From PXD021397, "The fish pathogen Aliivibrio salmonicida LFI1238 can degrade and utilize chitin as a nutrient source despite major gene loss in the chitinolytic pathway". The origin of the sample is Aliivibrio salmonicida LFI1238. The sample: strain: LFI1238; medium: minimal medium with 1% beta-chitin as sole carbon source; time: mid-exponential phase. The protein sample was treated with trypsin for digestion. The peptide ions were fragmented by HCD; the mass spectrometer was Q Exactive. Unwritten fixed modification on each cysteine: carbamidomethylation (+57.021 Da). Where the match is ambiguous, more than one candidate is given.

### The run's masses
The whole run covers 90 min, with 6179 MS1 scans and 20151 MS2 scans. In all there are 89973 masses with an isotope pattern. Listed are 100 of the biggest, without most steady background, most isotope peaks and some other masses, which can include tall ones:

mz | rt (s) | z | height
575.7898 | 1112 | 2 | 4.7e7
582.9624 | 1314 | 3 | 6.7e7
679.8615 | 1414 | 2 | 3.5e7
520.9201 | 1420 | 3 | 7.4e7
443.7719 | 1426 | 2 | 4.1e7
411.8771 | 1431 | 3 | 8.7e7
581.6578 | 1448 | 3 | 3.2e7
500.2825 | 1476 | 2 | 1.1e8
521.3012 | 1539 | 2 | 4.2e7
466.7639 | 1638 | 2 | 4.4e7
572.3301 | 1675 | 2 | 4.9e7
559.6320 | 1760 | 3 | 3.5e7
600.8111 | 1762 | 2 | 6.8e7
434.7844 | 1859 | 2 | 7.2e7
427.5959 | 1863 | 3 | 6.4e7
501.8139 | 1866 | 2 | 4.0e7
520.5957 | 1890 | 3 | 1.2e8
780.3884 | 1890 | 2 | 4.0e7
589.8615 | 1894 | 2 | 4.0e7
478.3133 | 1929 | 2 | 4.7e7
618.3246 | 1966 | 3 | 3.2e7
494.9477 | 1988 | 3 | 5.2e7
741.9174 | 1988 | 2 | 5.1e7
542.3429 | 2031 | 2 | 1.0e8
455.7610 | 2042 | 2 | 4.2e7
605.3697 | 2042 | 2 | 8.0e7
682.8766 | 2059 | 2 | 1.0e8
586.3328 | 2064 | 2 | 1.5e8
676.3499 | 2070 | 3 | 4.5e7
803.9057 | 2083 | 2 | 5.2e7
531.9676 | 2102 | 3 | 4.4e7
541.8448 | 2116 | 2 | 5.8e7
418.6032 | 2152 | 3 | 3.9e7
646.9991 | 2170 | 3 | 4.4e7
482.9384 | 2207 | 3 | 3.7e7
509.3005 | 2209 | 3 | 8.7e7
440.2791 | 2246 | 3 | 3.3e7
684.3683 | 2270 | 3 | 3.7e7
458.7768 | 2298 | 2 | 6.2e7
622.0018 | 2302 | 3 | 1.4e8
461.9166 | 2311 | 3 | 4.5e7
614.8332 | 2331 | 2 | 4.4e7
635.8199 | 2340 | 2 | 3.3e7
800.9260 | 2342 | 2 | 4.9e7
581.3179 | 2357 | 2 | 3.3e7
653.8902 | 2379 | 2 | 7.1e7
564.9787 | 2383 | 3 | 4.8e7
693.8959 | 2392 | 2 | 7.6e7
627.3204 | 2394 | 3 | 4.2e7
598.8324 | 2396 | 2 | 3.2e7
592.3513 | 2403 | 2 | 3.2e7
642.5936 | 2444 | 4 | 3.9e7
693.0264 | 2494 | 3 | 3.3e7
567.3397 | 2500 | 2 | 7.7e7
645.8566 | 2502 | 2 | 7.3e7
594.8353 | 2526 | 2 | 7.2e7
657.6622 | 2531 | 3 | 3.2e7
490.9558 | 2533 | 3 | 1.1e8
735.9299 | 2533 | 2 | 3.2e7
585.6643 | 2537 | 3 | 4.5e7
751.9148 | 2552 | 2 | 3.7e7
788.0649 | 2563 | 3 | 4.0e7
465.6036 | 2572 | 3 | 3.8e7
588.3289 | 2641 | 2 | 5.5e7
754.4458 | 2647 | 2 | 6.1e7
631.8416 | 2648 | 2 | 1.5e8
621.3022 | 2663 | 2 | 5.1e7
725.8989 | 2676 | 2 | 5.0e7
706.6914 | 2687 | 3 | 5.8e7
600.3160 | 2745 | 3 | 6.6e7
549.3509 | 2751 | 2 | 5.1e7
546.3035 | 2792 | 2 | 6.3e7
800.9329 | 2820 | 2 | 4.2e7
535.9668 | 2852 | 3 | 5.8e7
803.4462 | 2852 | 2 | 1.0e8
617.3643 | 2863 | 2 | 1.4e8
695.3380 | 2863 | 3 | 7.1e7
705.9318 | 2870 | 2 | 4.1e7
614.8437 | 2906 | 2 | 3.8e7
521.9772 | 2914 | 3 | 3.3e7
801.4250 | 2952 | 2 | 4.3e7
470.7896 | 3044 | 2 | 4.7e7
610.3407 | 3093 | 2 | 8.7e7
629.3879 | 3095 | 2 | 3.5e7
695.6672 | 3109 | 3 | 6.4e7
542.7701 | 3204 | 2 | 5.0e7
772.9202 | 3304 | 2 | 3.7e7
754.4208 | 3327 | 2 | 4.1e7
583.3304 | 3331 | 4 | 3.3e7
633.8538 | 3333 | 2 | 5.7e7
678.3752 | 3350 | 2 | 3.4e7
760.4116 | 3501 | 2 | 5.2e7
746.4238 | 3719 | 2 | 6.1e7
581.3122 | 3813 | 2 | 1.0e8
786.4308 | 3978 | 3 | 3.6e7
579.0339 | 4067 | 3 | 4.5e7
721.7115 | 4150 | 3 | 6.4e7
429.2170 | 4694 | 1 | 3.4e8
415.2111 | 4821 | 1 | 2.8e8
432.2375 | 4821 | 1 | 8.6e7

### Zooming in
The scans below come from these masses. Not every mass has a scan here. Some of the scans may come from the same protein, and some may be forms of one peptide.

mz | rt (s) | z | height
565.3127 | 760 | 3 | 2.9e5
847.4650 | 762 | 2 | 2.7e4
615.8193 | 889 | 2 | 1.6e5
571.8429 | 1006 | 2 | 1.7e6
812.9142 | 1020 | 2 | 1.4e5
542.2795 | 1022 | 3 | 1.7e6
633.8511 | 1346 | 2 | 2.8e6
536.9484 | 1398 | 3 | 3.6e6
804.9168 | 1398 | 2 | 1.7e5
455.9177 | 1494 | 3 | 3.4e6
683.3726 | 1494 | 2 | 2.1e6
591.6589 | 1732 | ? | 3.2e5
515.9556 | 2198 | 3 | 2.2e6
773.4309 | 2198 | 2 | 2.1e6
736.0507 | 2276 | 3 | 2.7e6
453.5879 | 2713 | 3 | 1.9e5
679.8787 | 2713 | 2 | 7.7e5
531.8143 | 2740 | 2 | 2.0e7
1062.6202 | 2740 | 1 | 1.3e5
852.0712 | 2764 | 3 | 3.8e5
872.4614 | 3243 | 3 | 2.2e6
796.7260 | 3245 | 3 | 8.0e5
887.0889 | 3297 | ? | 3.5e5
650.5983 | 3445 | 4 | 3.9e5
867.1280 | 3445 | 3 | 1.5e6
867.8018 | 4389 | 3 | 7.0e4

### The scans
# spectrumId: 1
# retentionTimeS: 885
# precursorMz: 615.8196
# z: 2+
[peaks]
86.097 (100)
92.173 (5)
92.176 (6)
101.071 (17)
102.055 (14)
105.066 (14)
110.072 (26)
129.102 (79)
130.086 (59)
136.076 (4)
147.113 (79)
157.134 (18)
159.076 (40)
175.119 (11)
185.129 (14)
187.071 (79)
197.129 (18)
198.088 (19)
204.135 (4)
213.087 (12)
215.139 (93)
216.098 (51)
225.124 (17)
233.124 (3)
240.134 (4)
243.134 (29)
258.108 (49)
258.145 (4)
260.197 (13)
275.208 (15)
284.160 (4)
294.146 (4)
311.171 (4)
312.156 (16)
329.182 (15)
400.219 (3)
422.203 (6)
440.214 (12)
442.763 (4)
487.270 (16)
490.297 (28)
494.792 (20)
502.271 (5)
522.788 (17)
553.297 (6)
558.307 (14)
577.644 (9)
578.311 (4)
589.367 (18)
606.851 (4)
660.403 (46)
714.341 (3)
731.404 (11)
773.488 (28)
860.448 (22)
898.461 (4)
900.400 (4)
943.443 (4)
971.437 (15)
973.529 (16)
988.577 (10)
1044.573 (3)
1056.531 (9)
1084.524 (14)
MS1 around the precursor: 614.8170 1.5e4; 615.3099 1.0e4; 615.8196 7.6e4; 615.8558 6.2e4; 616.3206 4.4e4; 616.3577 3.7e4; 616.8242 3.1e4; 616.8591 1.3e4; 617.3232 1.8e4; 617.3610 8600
Proposed peptides:
  DAALEDREAIK - 0.99
From: Cell division protein FtsZ (ftsZ, B6ELH1)
Fragment annotation: {"86.097": "imm L/I", "215.139": "int(LE-CO)", "147.113": "y1", "187.071": "b2", "129.102": "y1-H2O", "130.086": "y1-NH3", "258.108": "b3", "159.076": "a2", "243.134": "int(LE)", "860.448": "y7", "157.134": "int(AL-CO)", "522.788": "y9++", "225.124": "int(LE-H2O)", "487.270": "y8++", "973.529": "y8", "971.437": "b9", "1084.524": "b10", "185.129": "int(AL)", "558.307": "y10++", "102.055": "imm E", "260.197": "y2", "731.404": "y6", "1056.531": "a10", "900.400": "b8", "943.443": "a9", "1044.573": "y9"}

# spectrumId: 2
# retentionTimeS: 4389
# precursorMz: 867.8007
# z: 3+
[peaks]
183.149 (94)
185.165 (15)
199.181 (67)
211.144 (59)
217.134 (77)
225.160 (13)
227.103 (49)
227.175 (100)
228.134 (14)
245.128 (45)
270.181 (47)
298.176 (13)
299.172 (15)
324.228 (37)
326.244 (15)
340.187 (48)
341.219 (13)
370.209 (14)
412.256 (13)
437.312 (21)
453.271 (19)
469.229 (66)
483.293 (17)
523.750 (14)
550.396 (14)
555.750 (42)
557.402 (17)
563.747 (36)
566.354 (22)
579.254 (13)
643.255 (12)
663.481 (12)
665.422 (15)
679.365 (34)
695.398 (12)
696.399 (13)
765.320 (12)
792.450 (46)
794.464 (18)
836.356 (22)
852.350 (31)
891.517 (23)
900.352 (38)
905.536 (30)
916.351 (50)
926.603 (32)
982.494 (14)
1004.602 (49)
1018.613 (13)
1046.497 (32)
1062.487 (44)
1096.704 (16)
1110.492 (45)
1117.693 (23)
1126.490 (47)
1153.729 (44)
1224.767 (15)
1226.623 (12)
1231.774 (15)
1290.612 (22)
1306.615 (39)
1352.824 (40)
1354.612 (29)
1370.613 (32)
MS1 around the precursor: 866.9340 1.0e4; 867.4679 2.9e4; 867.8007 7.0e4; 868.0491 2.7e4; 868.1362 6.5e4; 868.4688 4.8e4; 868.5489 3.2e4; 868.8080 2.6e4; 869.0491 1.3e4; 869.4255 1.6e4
Proposed peptides: none found

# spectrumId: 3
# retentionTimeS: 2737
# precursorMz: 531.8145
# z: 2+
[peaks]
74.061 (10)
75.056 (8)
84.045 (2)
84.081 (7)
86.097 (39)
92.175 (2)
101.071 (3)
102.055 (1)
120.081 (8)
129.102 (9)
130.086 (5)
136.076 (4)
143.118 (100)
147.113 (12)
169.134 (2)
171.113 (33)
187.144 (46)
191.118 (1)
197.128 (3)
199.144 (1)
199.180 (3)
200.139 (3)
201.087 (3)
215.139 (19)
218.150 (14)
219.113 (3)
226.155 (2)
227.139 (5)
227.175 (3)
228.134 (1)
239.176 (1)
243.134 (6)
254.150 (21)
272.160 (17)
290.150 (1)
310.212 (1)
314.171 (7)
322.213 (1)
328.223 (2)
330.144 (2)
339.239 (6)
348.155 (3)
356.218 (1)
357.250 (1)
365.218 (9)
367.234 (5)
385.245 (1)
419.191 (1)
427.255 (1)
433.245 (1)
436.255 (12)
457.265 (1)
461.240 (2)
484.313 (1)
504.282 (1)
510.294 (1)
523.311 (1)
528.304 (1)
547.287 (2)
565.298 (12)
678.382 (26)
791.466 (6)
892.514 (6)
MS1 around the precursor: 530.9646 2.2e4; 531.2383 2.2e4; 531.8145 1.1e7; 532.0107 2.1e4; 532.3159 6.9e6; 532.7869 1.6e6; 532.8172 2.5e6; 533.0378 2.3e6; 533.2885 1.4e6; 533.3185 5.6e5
Proposed peptides:
  GITLLEAFAK - 0.99
From: Cell division protein FtsZ (ftsZ, B6ELH1)
Fragment annotation: {"143.118": "a2", "187.144": "int(IT-CO)", "86.097": "imm L/I", "171.113": "b2", "678.382": "y6", "254.150": "b3-H2O", "215.139": "int(IT)", "272.160": "b3", "218.150": "y2", "565.298": "y5", "436.255": "y4", "147.113": "y1", "74.061": "imm T", "365.218": "y3", "129.102": "y1-H2O", "120.081": "imm F", "314.171": "int(LEA)", "84.081": "imm K-NH3", "892.514": "y8", "791.466": "y7", "243.134": "int(LE)", "367.234": "b4-H2O", "130.086": "y1-NH3", "201.087": "int(EA)", "199.180": "int(LL-CO)", "197.128": "int(IT-H2O)", "219.113": "int(AF)", "200.139": "y2-H2O", "227.175": "int(LL)", "348.155": "int(EAF)", "328.223": "int(ITL)", "84.045": "imm E-H2O", "547.287": "y5-H2O", "461.240": "int(LEAF)", "330.144": "int(EAF-H2O)", "191.118": "int(AF-CO)", "310.212": "int(ITL-H2O)", "102.055": "imm E", "357.250": "a4", "290.150": "int(AFA)", "385.245": "b4", "457.265": "int(TLLE)", "419.191": "int(EAFA)", "356.218": "int(LLE)", "427.255": "int(LLEA)"}

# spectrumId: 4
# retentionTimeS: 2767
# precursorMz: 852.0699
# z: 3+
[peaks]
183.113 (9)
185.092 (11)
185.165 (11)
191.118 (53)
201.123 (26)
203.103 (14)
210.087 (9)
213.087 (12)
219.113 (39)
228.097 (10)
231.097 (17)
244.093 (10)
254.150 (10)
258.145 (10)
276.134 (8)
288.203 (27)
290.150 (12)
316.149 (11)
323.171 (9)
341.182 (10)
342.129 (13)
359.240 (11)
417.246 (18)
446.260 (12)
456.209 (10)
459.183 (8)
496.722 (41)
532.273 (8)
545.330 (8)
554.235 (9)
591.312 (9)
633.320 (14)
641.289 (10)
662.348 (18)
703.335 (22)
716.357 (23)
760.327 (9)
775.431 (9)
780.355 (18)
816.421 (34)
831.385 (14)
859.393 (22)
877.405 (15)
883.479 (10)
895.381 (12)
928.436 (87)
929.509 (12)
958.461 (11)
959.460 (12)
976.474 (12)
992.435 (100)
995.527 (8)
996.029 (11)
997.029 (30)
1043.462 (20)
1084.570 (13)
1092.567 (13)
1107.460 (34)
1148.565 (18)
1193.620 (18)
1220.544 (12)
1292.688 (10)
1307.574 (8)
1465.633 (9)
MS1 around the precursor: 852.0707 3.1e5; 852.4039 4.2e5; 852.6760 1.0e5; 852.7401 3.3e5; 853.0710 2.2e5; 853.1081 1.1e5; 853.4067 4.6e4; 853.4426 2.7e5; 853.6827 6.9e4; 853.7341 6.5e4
Proposed peptides:
  AFASDNATVVIGTSLDPDM[Oxidation]TDEIR - 0.99
From: Cell division protein FtsZ (ftsZ, B6ELH1)
Fragment annotation: {"992.435": "y8", "928.436": "y8-CH4SO", "191.118": "a2", "496.722": "y8++", "219.113": "b2", "1107.460": "y9", "288.203": "y2", "201.123": "int(TV)", "716.357": "y6-CH4SO", "859.393": "b9-H2O", "1043.462": "y9-CH4SO", "417.246": "y3", "780.355": "y6", "877.405": "b9", "831.385": "y7-CH4SO", "633.320": "y5", "976.474": "b10", "213.087": "int(DP)", "1220.544": "y10", "959.460": "b10-H2O iso1", "290.150": "b3", "895.381": "y7", "958.461": "b10-H2O", "316.149": "int(SLD)", "185.092": "int(DP-CO)", "760.327": "b8-H2O", "554.235": "y9++", "183.113": "int(TV-H2O)", "532.273": "y4", "1307.574": "y11"}

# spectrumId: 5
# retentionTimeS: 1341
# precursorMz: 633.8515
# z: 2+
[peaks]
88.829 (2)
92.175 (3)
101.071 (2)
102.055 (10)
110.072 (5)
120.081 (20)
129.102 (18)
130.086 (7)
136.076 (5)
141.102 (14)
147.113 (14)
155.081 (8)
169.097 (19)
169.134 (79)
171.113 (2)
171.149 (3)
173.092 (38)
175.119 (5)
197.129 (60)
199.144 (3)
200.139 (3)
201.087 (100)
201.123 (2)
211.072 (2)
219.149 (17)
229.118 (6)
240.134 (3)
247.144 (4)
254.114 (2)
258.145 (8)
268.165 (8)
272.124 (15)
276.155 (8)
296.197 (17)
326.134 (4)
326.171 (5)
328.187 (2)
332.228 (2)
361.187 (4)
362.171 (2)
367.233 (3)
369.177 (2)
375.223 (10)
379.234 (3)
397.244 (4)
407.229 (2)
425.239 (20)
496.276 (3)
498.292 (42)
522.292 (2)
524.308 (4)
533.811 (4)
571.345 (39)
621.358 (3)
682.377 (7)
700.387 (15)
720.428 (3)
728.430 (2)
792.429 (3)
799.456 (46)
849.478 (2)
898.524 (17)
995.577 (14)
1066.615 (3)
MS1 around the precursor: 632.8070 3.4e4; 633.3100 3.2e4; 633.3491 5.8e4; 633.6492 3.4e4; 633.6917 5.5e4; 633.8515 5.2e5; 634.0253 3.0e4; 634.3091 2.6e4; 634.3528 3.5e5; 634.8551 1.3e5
Proposed peptides:
  AEAPVVEPVVEK - 0.99
From: Cell division protein FtsZ (ftsZ, B6ELH1)
Fragment annotation: {"201.087": "b2", "169.134": "int(PV-CO)", "197.129": "int(PV)", "799.456": "y7", "498.292": "y9++", "571.345": "y5", "173.092": "a2", "425.239": "int(PVVE)", "169.097": "int(AP)", "129.102": "y1-H2O", "296.197": "int(PVV)", "898.524": "y8", "700.387": "y6", "272.124": "b3", "141.102": "int(AP-CO)", "147.113": "y1", "995.577": "y9", "375.223": "y3", "102.055": "imm E", "268.165": "int(APV)", "276.155": "y2", "258.145": "y2-H2O", "130.086": "y1-NH3", "682.377": "y6-H2O", "229.118": "int(VE)", "326.171": "int(VEP)", "533.811": "y10++", "621.358": "int(PVVEPV)", "171.149": "int(VV-CO)", "199.144": "int(VV)", "367.233": "int(APVV)", "1066.615": "y10", "201.123": "int(VE-CO)", "328.187": "int(VVE)", "369.177": "b4", "522.292": "int(PVVEP)", "254.114": "b3-H2O"}

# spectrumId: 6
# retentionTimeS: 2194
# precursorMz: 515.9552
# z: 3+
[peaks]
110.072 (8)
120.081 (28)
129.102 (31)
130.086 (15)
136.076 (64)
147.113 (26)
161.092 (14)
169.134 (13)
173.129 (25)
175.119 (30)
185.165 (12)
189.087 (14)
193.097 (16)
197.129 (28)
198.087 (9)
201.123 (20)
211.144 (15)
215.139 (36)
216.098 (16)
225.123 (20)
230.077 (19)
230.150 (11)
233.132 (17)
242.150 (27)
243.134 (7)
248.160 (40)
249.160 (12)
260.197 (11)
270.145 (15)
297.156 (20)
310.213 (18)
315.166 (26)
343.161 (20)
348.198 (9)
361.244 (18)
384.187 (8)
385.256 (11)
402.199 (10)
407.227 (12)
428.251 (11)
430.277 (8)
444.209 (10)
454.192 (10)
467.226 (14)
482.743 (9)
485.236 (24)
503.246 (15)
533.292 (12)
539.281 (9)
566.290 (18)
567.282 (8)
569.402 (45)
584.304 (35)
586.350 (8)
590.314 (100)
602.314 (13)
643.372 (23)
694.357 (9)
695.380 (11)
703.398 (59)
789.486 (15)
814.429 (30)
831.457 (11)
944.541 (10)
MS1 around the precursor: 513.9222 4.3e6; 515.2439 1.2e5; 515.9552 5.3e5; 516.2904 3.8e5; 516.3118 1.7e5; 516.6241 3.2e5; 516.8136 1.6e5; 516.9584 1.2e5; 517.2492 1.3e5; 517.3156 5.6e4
Proposed peptides:
  TSVNTVIQIGGDITK - 0.99
From: Cell division protein FtsZ (ftsZ, B6ELH1)
Fragment annotation: {"590.314": "y6", "703.398": "y7", "248.160": "y2", "584.304": "b6-H2O", "129.102": "y1-H2O", "814.429": "y8-NH3", "315.166": "int(VNT)", "147.113": "y1", "485.236": "b5-H2O", "343.161": "int(IGGD)", "297.156": "int(VNT-H2O)", "230.077": "int(GGD)", "361.244": "y3", "270.145": "b3-H2O", "503.246": "b5", "130.086": "y1-NH3", "189.087": "b2", "161.092": "a2", "602.314": "b6", "407.227": "y8-H2O++", "533.292": "y5", "428.251": "int(NTVI)", "230.150": "y2-H2O", "831.457": "y8", "944.541": "y9", "402.199": "b4", "384.187": "b4-H2O"}

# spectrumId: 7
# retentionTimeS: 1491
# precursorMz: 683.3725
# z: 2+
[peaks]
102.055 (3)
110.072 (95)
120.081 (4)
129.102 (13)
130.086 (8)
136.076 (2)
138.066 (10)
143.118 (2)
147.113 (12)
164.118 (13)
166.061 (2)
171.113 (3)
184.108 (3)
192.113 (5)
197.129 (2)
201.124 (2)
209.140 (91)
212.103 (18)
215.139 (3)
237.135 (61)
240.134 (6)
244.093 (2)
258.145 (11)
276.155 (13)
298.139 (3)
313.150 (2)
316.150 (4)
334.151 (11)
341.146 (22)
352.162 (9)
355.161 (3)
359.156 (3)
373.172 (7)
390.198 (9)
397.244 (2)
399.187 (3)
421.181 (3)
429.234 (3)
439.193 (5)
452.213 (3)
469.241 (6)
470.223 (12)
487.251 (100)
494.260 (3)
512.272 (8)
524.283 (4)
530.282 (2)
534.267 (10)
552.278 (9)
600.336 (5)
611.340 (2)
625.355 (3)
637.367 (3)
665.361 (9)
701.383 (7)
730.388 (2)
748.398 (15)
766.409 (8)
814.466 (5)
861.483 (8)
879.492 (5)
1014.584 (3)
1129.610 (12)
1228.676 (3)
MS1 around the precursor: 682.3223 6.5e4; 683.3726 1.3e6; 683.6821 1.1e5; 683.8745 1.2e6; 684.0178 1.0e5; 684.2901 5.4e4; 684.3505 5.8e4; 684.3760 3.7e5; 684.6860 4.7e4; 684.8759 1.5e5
Proposed peptides:
  HVDSLITIPNEK - 0.99
From: Cell division protein FtsZ (ftsZ, B6ELH1)
Fragment annotation: {"487.251": "y4", "110.072": "imm H", "209.140": "a2", "237.135": "b2", "341.146": "int(PNE)", "212.103": "int(PN)", "748.398": "b7-H2O", "129.102": "y1-H2O", "276.155": "y2", "1129.610": "y10", "470.223": "y4-NH3", "147.113": "y1", "258.145": "y2-H2O", "334.151": "b3-H2O", "534.267": "b5-H2O", "352.162": "b3", "665.361": "b6", "552.278": "b5", "390.198": "y3", "130.086": "y1-NH3", "766.409": "b7", "861.483": "b8-H2O", "701.383": "y6", "373.172": "y3-NH3", "469.241": "y4-H2O", "879.492": "b8", "600.336": "y5", "439.193": "b4", "814.466": "y7", "524.283": "a5", "316.150": "int(DSL)", "215.139": "int(IT)", "298.139": "int(DSL-H2O)", "102.055": "imm E", "1014.584": "y9", "184.108": "int(PN-CO)", "637.367": "a6", "1228.676": "y11", "421.181": "b4-H2O", "429.234": "int(DSLI)", "197.129": "int(IT-H2O)", "244.093": "int(NE)", "201.124": "int(SL)"}

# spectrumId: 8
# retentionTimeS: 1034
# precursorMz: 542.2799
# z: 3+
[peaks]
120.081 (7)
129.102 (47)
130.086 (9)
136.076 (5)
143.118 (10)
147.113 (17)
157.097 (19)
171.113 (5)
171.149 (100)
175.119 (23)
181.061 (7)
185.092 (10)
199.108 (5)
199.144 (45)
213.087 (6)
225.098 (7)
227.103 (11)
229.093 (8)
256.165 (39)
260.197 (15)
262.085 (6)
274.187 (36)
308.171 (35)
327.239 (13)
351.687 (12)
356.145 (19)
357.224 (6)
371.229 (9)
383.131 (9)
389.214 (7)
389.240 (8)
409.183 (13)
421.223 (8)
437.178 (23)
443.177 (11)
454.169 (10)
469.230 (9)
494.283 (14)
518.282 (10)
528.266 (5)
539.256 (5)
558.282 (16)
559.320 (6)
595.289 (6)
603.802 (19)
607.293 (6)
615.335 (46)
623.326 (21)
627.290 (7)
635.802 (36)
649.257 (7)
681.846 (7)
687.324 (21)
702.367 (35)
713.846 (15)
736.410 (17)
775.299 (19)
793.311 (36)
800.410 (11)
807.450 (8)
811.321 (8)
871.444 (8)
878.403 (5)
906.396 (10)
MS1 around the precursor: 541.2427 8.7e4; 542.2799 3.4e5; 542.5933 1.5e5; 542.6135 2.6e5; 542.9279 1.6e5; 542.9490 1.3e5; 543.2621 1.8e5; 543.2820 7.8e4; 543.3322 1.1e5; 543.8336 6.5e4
Proposed peptides:
  VVGVGGGGGNAIEHM[Oxidation]VR - 0.99
From: Cell division protein FtsZ (ftsZ, B6ELH1)
Fragment annotation: {"171.149": "a2", "199.144": "b2", "256.165": "b3", "274.187": "y2", "635.802": "y13++", "175.119": "y1", "687.324": "y5", "623.326": "y5-CH4SO", "603.802": "y13-CH4SO++", "736.410": "y6-CH4SO", "558.282": "y4", "713.846": "y15++", "494.283": "y4-CH4SO", "800.410": "y6", "421.223": "y3", "871.444": "y7", "807.450": "y7-CH4SO", "229.093": "int(GGN)", "681.846": "y15-CH4SO++", "627.290": "y13-NH3++", "357.224": "y3-CH4SO", "607.293": "y12++"}

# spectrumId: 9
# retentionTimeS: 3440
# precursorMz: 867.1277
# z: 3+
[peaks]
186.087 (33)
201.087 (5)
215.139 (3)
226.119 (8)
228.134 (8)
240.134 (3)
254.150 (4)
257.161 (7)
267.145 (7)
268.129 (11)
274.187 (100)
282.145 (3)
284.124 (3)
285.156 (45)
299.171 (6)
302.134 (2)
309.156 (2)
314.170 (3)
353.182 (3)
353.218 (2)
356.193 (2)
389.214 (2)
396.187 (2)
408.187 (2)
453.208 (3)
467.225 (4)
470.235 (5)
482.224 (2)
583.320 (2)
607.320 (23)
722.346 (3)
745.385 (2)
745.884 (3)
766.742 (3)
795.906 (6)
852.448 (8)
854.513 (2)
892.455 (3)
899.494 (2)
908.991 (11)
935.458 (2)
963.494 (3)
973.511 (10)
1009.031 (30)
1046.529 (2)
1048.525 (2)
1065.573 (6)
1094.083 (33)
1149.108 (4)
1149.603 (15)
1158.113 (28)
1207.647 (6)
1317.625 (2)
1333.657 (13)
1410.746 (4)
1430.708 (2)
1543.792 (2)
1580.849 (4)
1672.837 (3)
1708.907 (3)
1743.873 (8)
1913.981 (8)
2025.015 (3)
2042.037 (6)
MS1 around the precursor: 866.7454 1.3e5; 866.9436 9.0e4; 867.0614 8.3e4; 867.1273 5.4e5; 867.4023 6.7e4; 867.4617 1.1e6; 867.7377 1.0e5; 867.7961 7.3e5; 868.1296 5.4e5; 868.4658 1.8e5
Proposed peptides:
  NAVQGIAELITRPGMINVDFADVR - 0.99
From: Cell division protein FtsZ (ftsZ, B6ELH1)
Fragment annotation: {"274.187": "y2", "285.156": "b3", "186.087": "b2", "1094.083": "y20++", "1009.031": "y18++", "1158.113": "y21++", "607.320": "y5", "1149.603": "y21-NH3++", "1333.657": "y12", "268.129": "b3-NH3", "908.991": "y16++", "973.511": "y17++", "228.134": "int(VQ)", "852.448": "y15++", "267.145": "b3-H2O", "257.161": "a3", "299.171": "int(AVQ)", "795.906": "y14++", "1065.573": "y19++", "1207.647": "y22++", "470.235": "b5", "201.087": "int(AE)", "1149.108": "y21-H2O++", "453.208": "b5-NH3", "314.170": "int(IAE)", "215.139": "int(IT)", "722.346": "y6", "745.884": "y13++ iso1", "935.458": "y8", "745.385": "y13++", "356.193": "int(AVQG)", "583.320": "b6", "396.187": "b4-NH3", "389.214": "y3"}

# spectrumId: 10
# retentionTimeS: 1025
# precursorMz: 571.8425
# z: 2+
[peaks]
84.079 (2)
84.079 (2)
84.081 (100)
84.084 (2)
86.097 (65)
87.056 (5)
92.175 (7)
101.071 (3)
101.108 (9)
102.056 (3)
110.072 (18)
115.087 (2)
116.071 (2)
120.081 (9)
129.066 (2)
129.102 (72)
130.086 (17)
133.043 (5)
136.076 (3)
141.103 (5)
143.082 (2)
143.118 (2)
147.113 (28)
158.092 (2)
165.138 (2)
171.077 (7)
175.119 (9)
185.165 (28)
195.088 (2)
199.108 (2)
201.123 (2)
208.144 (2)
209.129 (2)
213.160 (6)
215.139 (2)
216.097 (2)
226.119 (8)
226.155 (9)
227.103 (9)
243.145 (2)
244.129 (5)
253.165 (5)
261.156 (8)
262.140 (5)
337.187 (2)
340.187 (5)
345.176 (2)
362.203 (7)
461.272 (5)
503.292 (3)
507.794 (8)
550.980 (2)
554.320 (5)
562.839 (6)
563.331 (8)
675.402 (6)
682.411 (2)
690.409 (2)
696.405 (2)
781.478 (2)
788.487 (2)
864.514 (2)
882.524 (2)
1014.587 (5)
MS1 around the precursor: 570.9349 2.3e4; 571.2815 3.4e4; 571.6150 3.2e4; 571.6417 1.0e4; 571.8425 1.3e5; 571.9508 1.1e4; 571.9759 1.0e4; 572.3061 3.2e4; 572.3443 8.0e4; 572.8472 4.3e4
Proposed peptides:
  KPEITLVTNK - 0.99
From: Cell division protein FtsZ (ftsZ, B6ELH1)
Fragment annotation: {"84.081": "imm K-NH3", "129.102": "y1-H2O", "86.097": "imm L/I", "147.113": "y1", "130.086": "y1-NH3", "226.155": "b2", "101.108": "a1", "507.794": "y9++", "563.331": "parent-NH3++", "261.156": "y2", "362.203": "y3", "675.402": "y6", "562.839": "parent-H2O++", "244.129": "y2-NH3", "87.056": "imm N", "461.272": "y4", "340.187": "int(PEI)", "554.320": "int(PEITL)", "1014.587": "y9", "102.056": "imm E", "788.487": "y7", "208.144": "b2-H2O", "243.145": "y2-H2O", "882.524": "b8", "682.411": "b6", "209.129": "b2-NH3", "337.187": "b3-H2O", "345.176": "y3-NH3", "864.514": "b8-H2O", "781.478": "b7"}

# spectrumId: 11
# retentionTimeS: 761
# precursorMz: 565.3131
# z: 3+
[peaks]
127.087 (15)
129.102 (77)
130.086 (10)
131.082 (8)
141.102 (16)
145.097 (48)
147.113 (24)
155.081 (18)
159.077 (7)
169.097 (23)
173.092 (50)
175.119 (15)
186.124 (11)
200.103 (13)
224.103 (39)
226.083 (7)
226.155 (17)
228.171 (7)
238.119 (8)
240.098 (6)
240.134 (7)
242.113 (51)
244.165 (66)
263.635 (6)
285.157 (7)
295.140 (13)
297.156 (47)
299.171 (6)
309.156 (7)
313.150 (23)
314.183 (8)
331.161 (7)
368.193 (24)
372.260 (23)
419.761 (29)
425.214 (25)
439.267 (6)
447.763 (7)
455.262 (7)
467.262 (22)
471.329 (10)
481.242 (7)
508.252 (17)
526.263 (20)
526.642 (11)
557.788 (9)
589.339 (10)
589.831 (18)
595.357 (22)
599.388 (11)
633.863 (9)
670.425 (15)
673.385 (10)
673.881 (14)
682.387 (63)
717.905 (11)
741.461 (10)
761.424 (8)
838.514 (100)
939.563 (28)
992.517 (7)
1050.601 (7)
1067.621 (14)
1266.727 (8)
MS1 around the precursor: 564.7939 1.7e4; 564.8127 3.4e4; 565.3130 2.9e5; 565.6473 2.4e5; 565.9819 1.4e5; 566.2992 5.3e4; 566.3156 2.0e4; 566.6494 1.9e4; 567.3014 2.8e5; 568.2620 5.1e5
Proposed peptides:
  ATSAPAQQTPAAQVKPK - 0.99
From: Cell division protein FtsZ (ftsZ, B6ELH1)
Fragment annotation: {"838.514": "y8", "129.102": "y1-H2O", "244.165": "y2", "682.387": "y13++", "242.113": "b3-H2O", "173.092": "b2", "145.097": "a2", "297.156": "int(PAQ)", "419.761": "y8++", "939.563": "y9", "425.214": "int(PAQQ)", "147.113": "y1", "368.193": "int(APAQ)", "372.260": "y3", "313.150": "b4-H2O", "169.097": "int(AP)", "595.357": "int(PAAQVK)", "467.262": "int(PAAQV)", "526.263": "int(PAQQT)", "589.831": "y11-NH3++", "155.081": "b2-H2O", "226.155": "y2-H2O", "141.102": "int(AP-CO)", "670.425": "y6", "1067.621": "y10", "673.881": "y13-NH3++", "200.103": "int(AQ)", "717.905": "y14++", "599.388": "y5", "673.385": "y13-H2O++", "471.329": "y4", "589.339": "y11-H2O++", "130.086": "y1-NH3", "741.461": "y7", "633.863": "y12++", "761.424": "y15++", "1266.727": "y12", "131.082": "int(SA-CO)", "481.242": "b6-H2O", "159.077": "int(SA)", "240.134": "int(APA)", "228.171": "int(VK)", "1050.601": "y10-NH3", "331.161": "b4", "299.171": "int(AQV)"}

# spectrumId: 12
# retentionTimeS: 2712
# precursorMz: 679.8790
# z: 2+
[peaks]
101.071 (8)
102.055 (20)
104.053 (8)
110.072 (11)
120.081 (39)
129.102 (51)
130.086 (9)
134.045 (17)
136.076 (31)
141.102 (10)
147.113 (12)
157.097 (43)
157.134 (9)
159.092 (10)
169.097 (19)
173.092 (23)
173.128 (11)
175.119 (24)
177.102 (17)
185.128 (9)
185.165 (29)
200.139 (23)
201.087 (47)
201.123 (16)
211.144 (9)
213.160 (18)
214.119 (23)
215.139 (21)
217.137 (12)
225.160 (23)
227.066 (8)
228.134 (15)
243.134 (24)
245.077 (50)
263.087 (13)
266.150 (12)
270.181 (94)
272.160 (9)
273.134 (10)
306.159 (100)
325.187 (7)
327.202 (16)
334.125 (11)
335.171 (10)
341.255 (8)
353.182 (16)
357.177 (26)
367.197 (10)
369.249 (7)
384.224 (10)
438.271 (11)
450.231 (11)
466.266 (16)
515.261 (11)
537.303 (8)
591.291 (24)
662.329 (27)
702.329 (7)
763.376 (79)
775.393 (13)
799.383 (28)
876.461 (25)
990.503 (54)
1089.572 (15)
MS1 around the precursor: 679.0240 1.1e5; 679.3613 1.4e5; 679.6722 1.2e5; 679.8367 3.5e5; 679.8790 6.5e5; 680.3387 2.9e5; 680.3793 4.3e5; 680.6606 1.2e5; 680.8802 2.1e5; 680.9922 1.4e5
Proposed peptides:
  GVLVNITAGLDMR - 0.99
From: Cell division protein FtsZ (ftsZ, B6ELH1)
Fragment annotation: {"306.159": "y2", "270.181": "b3", "763.376": "y7", "990.503": "y9", "129.102": "a2", "157.097": "b2", "185.165": "int(VL-CO)", "662.329": "y6", "357.177": "int(AGLD)", "876.461": "y8", "591.291": "y5", "175.119": "y1", "173.092": "int(TA)", "214.119": "int(VN)", "200.139": "int(NI-CO)", "215.139": "int(IT)", "213.160": "int(VL)", "327.202": "int(LVN)", "466.266": "b5-NH3", "228.134": "int(NI)", "1089.572": "y10", "341.255": "a4", "104.053": "imm M", "369.249": "b4"}

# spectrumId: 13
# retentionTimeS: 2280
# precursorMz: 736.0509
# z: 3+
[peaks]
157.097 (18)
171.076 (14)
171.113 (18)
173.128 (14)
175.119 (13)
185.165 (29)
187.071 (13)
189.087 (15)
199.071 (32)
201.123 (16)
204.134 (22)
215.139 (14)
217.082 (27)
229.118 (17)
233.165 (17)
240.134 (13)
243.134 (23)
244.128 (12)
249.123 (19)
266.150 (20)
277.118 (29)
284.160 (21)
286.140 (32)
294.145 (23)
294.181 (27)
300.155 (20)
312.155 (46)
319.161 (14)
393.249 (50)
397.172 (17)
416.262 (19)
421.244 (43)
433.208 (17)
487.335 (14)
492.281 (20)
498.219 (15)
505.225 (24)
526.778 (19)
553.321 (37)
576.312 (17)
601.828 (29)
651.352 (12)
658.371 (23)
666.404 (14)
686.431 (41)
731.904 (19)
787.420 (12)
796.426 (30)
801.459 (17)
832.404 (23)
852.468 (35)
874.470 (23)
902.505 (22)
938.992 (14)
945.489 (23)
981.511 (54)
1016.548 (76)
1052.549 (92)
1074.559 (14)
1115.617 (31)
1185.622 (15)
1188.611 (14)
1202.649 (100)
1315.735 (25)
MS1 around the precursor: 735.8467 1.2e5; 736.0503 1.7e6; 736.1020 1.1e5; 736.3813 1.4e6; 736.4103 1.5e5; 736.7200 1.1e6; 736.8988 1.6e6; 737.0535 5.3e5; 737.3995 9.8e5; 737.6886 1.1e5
Proposed peptides:
  ESIEGVEFISVNTDAQALRK - 0.99
From: Cell division protein FtsZ (ftsZ, B6ELH1)
Fragment annotation: {"1202.649": "y11", "1016.548": "y9", "312.155": "b3-H2O", "686.431": "y6", "199.071": "b2-H2O", "286.140": "int(EGV)", "1115.617": "y10", "796.426": "y14++", "601.828": "y11++", "217.082": "b2", "1315.735": "y12", "658.371": "y12++", "874.470": "y16++", "902.505": "y8", "300.155": "int(IEG)", "731.904": "y13++", "433.208": "int(GVEF)", "801.459": "y7", "189.087": "a2", "1185.622": "y11-NH3", "498.219": "b5-H2O", "938.992": "y17++", "487.335": "y4", "787.420": "y14-H2O++"}

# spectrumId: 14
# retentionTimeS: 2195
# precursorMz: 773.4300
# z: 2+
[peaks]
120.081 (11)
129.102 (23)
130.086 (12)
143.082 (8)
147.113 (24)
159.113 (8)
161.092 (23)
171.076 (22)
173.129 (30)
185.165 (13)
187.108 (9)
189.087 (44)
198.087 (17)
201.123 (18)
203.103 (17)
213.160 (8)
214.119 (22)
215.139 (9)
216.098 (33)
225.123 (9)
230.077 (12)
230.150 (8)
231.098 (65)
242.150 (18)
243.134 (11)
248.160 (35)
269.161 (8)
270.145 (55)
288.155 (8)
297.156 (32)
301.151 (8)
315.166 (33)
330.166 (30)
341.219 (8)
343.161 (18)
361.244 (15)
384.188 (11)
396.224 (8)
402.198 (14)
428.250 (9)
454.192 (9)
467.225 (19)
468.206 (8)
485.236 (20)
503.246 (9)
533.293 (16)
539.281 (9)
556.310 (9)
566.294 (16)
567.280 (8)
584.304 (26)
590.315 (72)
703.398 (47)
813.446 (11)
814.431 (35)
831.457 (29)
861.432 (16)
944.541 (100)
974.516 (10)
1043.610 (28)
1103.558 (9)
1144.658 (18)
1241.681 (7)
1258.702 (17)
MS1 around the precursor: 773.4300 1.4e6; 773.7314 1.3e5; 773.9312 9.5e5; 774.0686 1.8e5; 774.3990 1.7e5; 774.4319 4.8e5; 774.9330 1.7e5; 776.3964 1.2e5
Same neutral mass as scan 6, at another charge and at about the same time. Recurring here: that scan's y1, y2, y3, y5, y6, y7, y8 and y9.
Proposed peptides:
  TSVNTVIQIGGDITK - 0.99
From: Cell division protein FtsZ (ftsZ, B6ELH1)
Fragment annotation: {"944.541": "y9", "590.315": "y6", "270.145": "b3-H2O", "703.398": "y7", "189.087": "b2", "814.431": "y8-NH3", "248.160": "y2", "315.166": "int(VNT)", "216.098": "int(NT)", "297.156": "int(VNT-H2O)", "173.129": "int(TV-CO)", "330.166": "int(DIT)", "831.457": "y8", "1043.610": "y10", "584.304": "b6-H2O", "147.113": "y1", "161.092": "a2", "129.102": "y1-H2O", "171.076": "b2-H2O", "214.119": "int(VN)", "485.236": "b5-H2O", "343.161": "int(IGGD)", "1144.658": "y11", "201.123": "int(TV)", "242.150": "int(IQ)", "1258.702": "y12", "198.087": "int(NT-H2O)", "533.293": "y5", "361.244": "y3", "402.198": "b4", "185.165": "int(VI-CO)", "230.077": "int(GGD)", "130.086": "y1-NH3", "384.188": "b4-H2O", "813.446": "y8-H2O", "187.108": "int(SV)", "503.246": "b5", "215.139": "int(IT)", "428.250": "int(NTVI)", "213.160": "int(VI)", "301.151": "int(SVN)", "341.219": "int(VIQ)", "288.155": "b3", "159.113": "int(SV-CO)", "230.150": "y2-H2O", "1241.681": "y12-NH3"}

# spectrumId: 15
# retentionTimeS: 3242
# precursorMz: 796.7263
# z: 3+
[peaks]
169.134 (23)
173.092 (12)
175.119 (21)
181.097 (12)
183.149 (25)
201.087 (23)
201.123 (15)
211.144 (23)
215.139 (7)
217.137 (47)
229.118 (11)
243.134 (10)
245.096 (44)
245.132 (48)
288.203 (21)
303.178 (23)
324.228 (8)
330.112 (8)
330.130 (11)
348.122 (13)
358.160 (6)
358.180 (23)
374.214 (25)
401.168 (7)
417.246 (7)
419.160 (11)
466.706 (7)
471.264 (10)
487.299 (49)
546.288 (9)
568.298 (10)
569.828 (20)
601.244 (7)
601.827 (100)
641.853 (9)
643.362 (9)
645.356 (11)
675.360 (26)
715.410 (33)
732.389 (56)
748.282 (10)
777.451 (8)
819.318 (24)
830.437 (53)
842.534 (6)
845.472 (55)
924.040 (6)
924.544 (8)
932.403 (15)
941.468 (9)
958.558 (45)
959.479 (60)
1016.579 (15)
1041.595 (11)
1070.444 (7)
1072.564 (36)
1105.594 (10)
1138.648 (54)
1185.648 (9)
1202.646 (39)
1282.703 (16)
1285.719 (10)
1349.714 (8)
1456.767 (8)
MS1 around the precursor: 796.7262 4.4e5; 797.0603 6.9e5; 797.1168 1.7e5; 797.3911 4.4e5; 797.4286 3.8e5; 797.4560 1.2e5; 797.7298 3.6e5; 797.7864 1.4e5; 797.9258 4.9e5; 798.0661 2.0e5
Proposed peptides:
  AEEAAEM[Oxidation]AISSPLLEDIDLAGAR - 0.99
From: Cell division protein FtsZ (ftsZ, B6ELH1)
Fragment annotation: {"959.479": "y9", "830.437": "y8", "487.299": "y5", "1072.564": "y10", "715.410": "y7", "374.214": "y4", "819.318": "b8", "201.087": "b2", "303.178": "y3", "175.119": "y1", "1282.703": "y12", "932.403": "b9", "348.122": "int(AEM[Oxidation])", "173.092": "a2", "330.130": "b3", "419.160": "int(AAEM[Oxidation])", "748.282": "b7", "568.298": "int(PLLED)", "1185.648": "y11", "641.853": "y12++", "941.468": "y9-H2O", "324.228": "int(PLL)", "330.112": "int(AEM[Oxidation]-H2O)", "1456.767": "y14", "401.168": "b4", "601.244": "b6", "358.160": "int(LED)"}

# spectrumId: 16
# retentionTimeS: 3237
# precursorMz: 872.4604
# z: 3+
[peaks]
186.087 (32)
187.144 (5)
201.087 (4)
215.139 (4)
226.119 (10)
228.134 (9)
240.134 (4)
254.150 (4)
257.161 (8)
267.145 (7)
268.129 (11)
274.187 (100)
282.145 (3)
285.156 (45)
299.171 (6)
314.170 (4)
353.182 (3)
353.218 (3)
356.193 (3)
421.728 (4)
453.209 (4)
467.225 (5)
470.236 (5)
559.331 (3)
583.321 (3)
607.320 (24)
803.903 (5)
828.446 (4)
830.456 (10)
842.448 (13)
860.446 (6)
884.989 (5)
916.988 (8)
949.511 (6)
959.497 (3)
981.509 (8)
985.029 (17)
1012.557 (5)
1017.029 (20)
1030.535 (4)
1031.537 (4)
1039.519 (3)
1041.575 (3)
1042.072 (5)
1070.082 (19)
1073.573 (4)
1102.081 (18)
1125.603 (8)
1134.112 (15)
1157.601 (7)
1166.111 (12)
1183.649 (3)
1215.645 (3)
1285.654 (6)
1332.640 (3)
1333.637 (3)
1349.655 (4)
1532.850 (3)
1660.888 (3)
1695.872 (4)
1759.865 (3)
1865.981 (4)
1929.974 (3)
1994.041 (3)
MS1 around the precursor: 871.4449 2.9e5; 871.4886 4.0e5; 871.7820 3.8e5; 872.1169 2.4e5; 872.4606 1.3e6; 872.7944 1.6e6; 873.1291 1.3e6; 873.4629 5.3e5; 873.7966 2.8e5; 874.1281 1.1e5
Against scan 9, this peptide measures about 16.00 Da heavier. The peaks in common include scan 9's b2, b3, b5, b6, y2 and y5. Shifted by that mass, divided by the ion's charge: that scan's y12 to 1349.655, y14++ to 803.903, y15++ to 860.446, y16++ to 916.988, y17++ to 981.509.
Proposed peptides:
  NAVQGIAELITRPGM[Oxidation]INVDFADVR - 0.99
From: Cell division protein FtsZ (ftsZ, B6ELH1)
Fragment annotation: {"274.187": "y2", "285.156": "b3", "186.087": "b2", "607.320": "y5", "1017.029": "y18++", "1070.082": "y20-CH4SO++", "1102.081": "y20++", "985.029": "y18-CH4SO++", "1134.112": "y21-CH4SO++", "1166.111": "y21++", "268.129": "b3-NH3", "228.134": "int(VQ)", "916.988": "y16++", "257.161": "a3", "981.509": "y17++", "1157.601": "y21-NH3++", "267.145": "b3-H2O", "299.171": "int(AVQ)", "1285.654": "y12-CH4SO", "949.511": "y17-CH4SO++", "860.446": "y15++", "884.989": "y16-CH4SO++", "470.236": "b5", "803.903": "y14++", "187.144": "int(IT-CO)", "1042.072": "y19-CH4SO++ iso1", "828.446": "y15-CH4SO++", "215.139": "int(IT)", "314.170": "int(IAE)", "1349.655": "y12", "1031.537": "y9-H2O iso1", "201.087": "int(AE)", "1030.535": "y9-H2O", "453.209": "b5-NH3", "1073.573": "y19++", "1215.645": "y22++", "1041.575": "y19-CH4SO++", "356.193": "int(AVQG)", "583.321": "b6", "1183.649": "y22-CH4SO++"}

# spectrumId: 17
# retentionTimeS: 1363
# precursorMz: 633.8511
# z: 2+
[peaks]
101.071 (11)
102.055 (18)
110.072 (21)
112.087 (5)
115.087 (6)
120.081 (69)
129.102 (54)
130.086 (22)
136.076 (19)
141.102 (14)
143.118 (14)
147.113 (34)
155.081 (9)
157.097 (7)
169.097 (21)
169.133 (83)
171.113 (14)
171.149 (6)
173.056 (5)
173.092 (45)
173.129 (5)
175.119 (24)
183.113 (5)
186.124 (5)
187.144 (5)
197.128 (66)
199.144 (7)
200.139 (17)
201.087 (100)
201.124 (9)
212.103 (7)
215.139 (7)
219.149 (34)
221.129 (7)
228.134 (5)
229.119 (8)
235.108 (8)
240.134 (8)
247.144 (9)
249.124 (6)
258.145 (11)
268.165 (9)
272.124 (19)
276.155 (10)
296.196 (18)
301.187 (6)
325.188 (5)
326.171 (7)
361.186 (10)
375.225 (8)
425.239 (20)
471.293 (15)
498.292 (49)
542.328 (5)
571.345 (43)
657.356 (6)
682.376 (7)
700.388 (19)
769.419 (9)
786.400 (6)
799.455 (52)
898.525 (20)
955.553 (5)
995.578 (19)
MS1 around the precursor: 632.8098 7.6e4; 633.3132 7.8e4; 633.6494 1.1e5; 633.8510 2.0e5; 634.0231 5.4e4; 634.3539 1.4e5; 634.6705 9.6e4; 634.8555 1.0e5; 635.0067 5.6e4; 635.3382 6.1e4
The same precursor as scan 5 and at about the same time. Shared peaks include that scan's y2, y3, y5, y6, y7, y8, y9 and y9++.
Proposed peptides:
  AEAPVVEPVVEK - 0.99
From: Cell division protein FtsZ (ftsZ, B6ELH1)
Fragment annotation: {"201.087": "b2", "129.102": "y1-H2O", "799.455": "y7", "498.292": "y9++", "173.092": "a2", "571.345": "y5", "147.113": "y1", "130.086": "y1-NH3", "898.525": "y8", "425.239": "int(PVVE)", "272.124": "b3", "995.578": "y9", "700.388": "y6", "296.196": "int(PVV)", "102.055": "imm E", "258.145": "y2-H2O", "276.155": "y2", "268.165": "int(APV)", "375.225": "y3", "682.376": "y6-H2O", "326.171": "int(VEP)"}

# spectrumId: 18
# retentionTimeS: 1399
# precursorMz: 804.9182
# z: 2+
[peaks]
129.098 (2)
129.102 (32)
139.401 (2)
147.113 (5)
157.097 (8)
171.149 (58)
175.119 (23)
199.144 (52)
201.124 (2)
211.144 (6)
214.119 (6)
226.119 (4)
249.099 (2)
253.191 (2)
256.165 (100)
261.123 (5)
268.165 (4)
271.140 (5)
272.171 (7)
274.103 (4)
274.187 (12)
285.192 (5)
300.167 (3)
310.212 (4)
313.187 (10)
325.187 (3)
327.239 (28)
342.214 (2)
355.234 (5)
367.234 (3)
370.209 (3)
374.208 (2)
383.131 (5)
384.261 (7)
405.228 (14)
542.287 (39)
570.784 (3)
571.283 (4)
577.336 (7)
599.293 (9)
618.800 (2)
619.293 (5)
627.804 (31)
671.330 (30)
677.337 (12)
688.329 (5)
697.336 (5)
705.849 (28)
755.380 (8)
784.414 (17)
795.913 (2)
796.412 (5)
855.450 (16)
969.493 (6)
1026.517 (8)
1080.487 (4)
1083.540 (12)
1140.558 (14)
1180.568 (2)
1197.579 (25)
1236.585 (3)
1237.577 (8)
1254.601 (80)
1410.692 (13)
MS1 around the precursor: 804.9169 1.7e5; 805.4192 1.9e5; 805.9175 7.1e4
Against scan 8, this peptide measures about 16.00 Da lighter. Shared peaks include that scan's b2, b3, y1 and y2. Shifted by that mass: that scan's y3 to 405.228, y4 to 542.287, y5 to 671.330, y6 to 784.414, y7 to 855.450.
Proposed peptides:
  VVGVGGGGGNAIEHMVR - 0.99
From: Cell division protein FtsZ (ftsZ, B6ELH1)
Fragment annotation: {"256.165": "b3", "1254.601": "y13", "171.149": "a2", "199.144": "b2", "542.287": "y4", "129.102": "int(VG-CO)", "627.804": "y13++", "671.330": "y5", "327.239": "a4", "705.849": "y15++", "1197.579": "y12", "175.119": "y1", "784.414": "y6", "855.450": "y7", "1140.558": "y11", "405.228": "y3", "1410.692": "y15", "677.337": "y14++", "1083.540": "y10", "274.187": "y2", "313.187": "int(VGVG)", "599.293": "y12++", "157.097": "int(VG)", "1026.517": "y9", "1237.577": "y13-NH3", "755.380": "y16++", "214.119": "int(GVG)", "969.493": "y8", "796.412": "parent-NH3++", "271.140": "int(GVGG)", "355.234": "b4", "697.336": "y15-NH3++", "619.293": "y13-NH3++", "571.283": "y11++ iso1", "570.784": "y11++", "1236.585": "y13-H2O", "795.913": "parent-H2O++", "618.800": "y13-H2O++"}

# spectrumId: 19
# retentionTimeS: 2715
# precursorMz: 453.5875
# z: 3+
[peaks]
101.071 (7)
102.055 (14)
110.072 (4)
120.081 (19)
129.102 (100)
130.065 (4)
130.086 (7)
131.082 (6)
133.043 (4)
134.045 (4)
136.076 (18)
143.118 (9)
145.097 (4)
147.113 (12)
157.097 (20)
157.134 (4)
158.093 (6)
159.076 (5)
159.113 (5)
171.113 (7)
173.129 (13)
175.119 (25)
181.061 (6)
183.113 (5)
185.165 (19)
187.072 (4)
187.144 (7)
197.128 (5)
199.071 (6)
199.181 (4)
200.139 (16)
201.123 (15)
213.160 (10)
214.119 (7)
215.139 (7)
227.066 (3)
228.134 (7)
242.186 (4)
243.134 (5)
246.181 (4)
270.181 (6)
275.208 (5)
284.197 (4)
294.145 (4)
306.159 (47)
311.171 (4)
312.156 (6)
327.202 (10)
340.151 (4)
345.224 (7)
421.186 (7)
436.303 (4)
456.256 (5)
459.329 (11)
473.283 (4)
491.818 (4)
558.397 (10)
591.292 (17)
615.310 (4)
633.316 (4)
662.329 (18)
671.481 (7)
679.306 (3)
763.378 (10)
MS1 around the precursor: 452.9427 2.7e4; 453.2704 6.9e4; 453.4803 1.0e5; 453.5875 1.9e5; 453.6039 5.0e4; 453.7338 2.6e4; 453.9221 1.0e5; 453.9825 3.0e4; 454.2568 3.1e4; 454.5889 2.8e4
Same neutral mass as scan 12, at another charge and at about the same time. Shared peaks include that scan's b2, b3, y1, y2, y5, y6 and y7.
Proposed peptides:
  GVLVNITAGLDMR - 0.99
From: Cell division protein FtsZ (ftsZ, B6ELH1)
Fragment annotation: {"129.102": "a2", "306.159": "y2", "175.119": "y1", "157.097": "b2", "185.165": "int(VL-CO)", "662.329": "y6", "591.292": "y5", "200.139": "int(NI-CO)", "327.202": "int(LVN)", "763.378": "y7", "213.160": "int(VL)", "143.118": "int(GL-CO)", "215.139": "int(IT)", "171.113": "int(GL)", "421.186": "y3", "214.119": "int(VN)", "228.134": "int(NI)", "187.144": "int(IT-CO)", "270.181": "b3", "158.093": "y1-NH3", "197.128": "int(IT-H2O)", "242.186": "a3"}

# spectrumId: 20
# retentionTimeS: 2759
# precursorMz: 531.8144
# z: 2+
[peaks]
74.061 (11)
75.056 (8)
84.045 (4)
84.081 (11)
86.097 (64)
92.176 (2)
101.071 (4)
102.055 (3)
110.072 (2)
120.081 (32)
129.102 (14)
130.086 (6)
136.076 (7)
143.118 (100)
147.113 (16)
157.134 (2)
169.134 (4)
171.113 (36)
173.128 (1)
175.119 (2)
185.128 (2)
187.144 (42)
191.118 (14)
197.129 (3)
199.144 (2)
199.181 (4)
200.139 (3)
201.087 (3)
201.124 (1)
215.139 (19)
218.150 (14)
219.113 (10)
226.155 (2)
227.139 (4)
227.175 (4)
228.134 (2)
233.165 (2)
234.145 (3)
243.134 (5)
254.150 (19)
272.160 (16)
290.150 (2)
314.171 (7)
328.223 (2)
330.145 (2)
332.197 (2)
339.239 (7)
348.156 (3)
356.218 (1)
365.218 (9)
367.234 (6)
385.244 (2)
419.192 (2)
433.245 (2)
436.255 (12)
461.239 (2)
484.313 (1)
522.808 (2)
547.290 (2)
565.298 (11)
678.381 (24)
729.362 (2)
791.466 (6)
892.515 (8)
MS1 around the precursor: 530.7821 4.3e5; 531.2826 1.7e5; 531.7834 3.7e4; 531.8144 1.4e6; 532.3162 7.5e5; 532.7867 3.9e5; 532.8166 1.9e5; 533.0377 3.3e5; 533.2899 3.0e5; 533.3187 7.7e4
The same precursor as scan 3 and at about the same time. Recurring here: scan 3's y1, y2, y3, y4, y5, y6, y7 and y8.
Proposed peptides:
  GITLLEAFAK - 0.99
From: Cell division protein FtsZ (ftsZ, B6ELH1)
Fragment annotation: {"143.118": "a2", "86.097": "imm L/I", "187.144": "int(IT-CO)", "171.113": "b2", "120.081": "imm F", "678.381": "y6", "215.139": "int(IT)", "254.150": "b3-H2O", "272.160": "b3", "147.113": "y1", "218.150": "y2", "129.102": "y1-H2O", "191.118": "int(AF-CO)", "436.255": "y4", "84.081": "imm K-NH3", "565.298": "y5", "74.061": "imm T", "219.113": "int(AF)", "365.218": "y3", "892.515": "y8", "314.171": "int(LEA)", "367.234": "b4-H2O", "130.086": "y1-NH3", "791.466": "y7", "243.134": "int(LE)", "227.175": "int(LL)", "199.181": "int(LL-CO)", "84.045": "imm E-H2O", "200.139": "y2-H2O", "197.129": "int(IT-H2O)", "102.055": "imm E", "201.087": "int(EA)", "348.156": "int(EAF)", "547.290": "y5-H2O", "522.808": "parent-H2O++", "330.145": "int(EAF-H2O)", "385.244": "b4", "419.192": "int(EAFA)", "328.223": "int(ITL)", "461.239": "int(LEAF)", "290.150": "int(AFA)", "201.124": "y2-NH3", "356.218": "int(LLE)"}

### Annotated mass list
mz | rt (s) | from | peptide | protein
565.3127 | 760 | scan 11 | ATSAPAQQTPAAQVKPK | ftsZ
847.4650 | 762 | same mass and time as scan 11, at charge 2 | ATSAPAQQTPAAQVKPK | ftsZ
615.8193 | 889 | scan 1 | DAALEDREAIK | ftsZ
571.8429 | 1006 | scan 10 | KPEITLVTNK | ftsZ
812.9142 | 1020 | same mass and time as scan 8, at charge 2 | VVGVGGGGGNAIEHM[Oxidation]VR | ftsZ
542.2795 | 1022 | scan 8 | VVGVGGGGGNAIEHM[Oxidation]VR | ftsZ
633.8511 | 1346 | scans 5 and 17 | AEAPVVEPVVEK | ftsZ
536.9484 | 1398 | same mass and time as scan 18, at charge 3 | VVGVGGGGGNAIEHMVR | ftsZ
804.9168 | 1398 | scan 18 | VVGVGGGGGNAIEHMVR | ftsZ
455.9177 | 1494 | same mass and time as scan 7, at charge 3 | HVDSLITIPNEK | ftsZ
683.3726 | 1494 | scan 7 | HVDSLITIPNEK | ftsZ
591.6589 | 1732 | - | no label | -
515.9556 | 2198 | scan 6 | TSVNTVIQIGGDITK | ftsZ
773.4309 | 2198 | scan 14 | TSVNTVIQIGGDITK | ftsZ
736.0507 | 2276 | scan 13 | ESIEGVEFISVNTDAQALRK | ftsZ
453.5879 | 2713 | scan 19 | GVLVNITAGLDMR | ftsZ
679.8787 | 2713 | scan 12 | GVLVNITAGLDMR | ftsZ
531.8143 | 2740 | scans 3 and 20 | GITLLEAFAK | ftsZ
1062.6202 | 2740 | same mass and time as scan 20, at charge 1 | GITLLEAFAK | ftsZ
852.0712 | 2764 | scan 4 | AFASDNATVVIGTSLDPDM[Oxidation]TDEIR | ftsZ
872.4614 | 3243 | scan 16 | NAVQGIAELITRPGM[Oxidation]INVDFADVR | ftsZ
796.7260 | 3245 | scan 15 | AEEAAEM[Oxidation]AISSPLLEDIDLAGAR | ftsZ
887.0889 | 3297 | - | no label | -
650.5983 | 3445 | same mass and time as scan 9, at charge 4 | NAVQGIAELITRPGMINVDFADVR | ftsZ
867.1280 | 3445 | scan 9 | NAVQGIAELITRPGMINVDFADVR | ftsZ
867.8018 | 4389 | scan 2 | no label | -

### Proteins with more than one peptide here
- Scans 1, 3, 4, 5, 6, 7, 8, 9, 10, 11, 12, 13, 14, 15, 16, 17, 18, 19 and 20: 13 peptides of Cell division protein FtsZ (ftsZ, B6ELH1). These scans cover residues 16-67, 80-90, 157-168, 176-185, 192-215, 237-272, 285-308 and 321-359 of its 411 residues.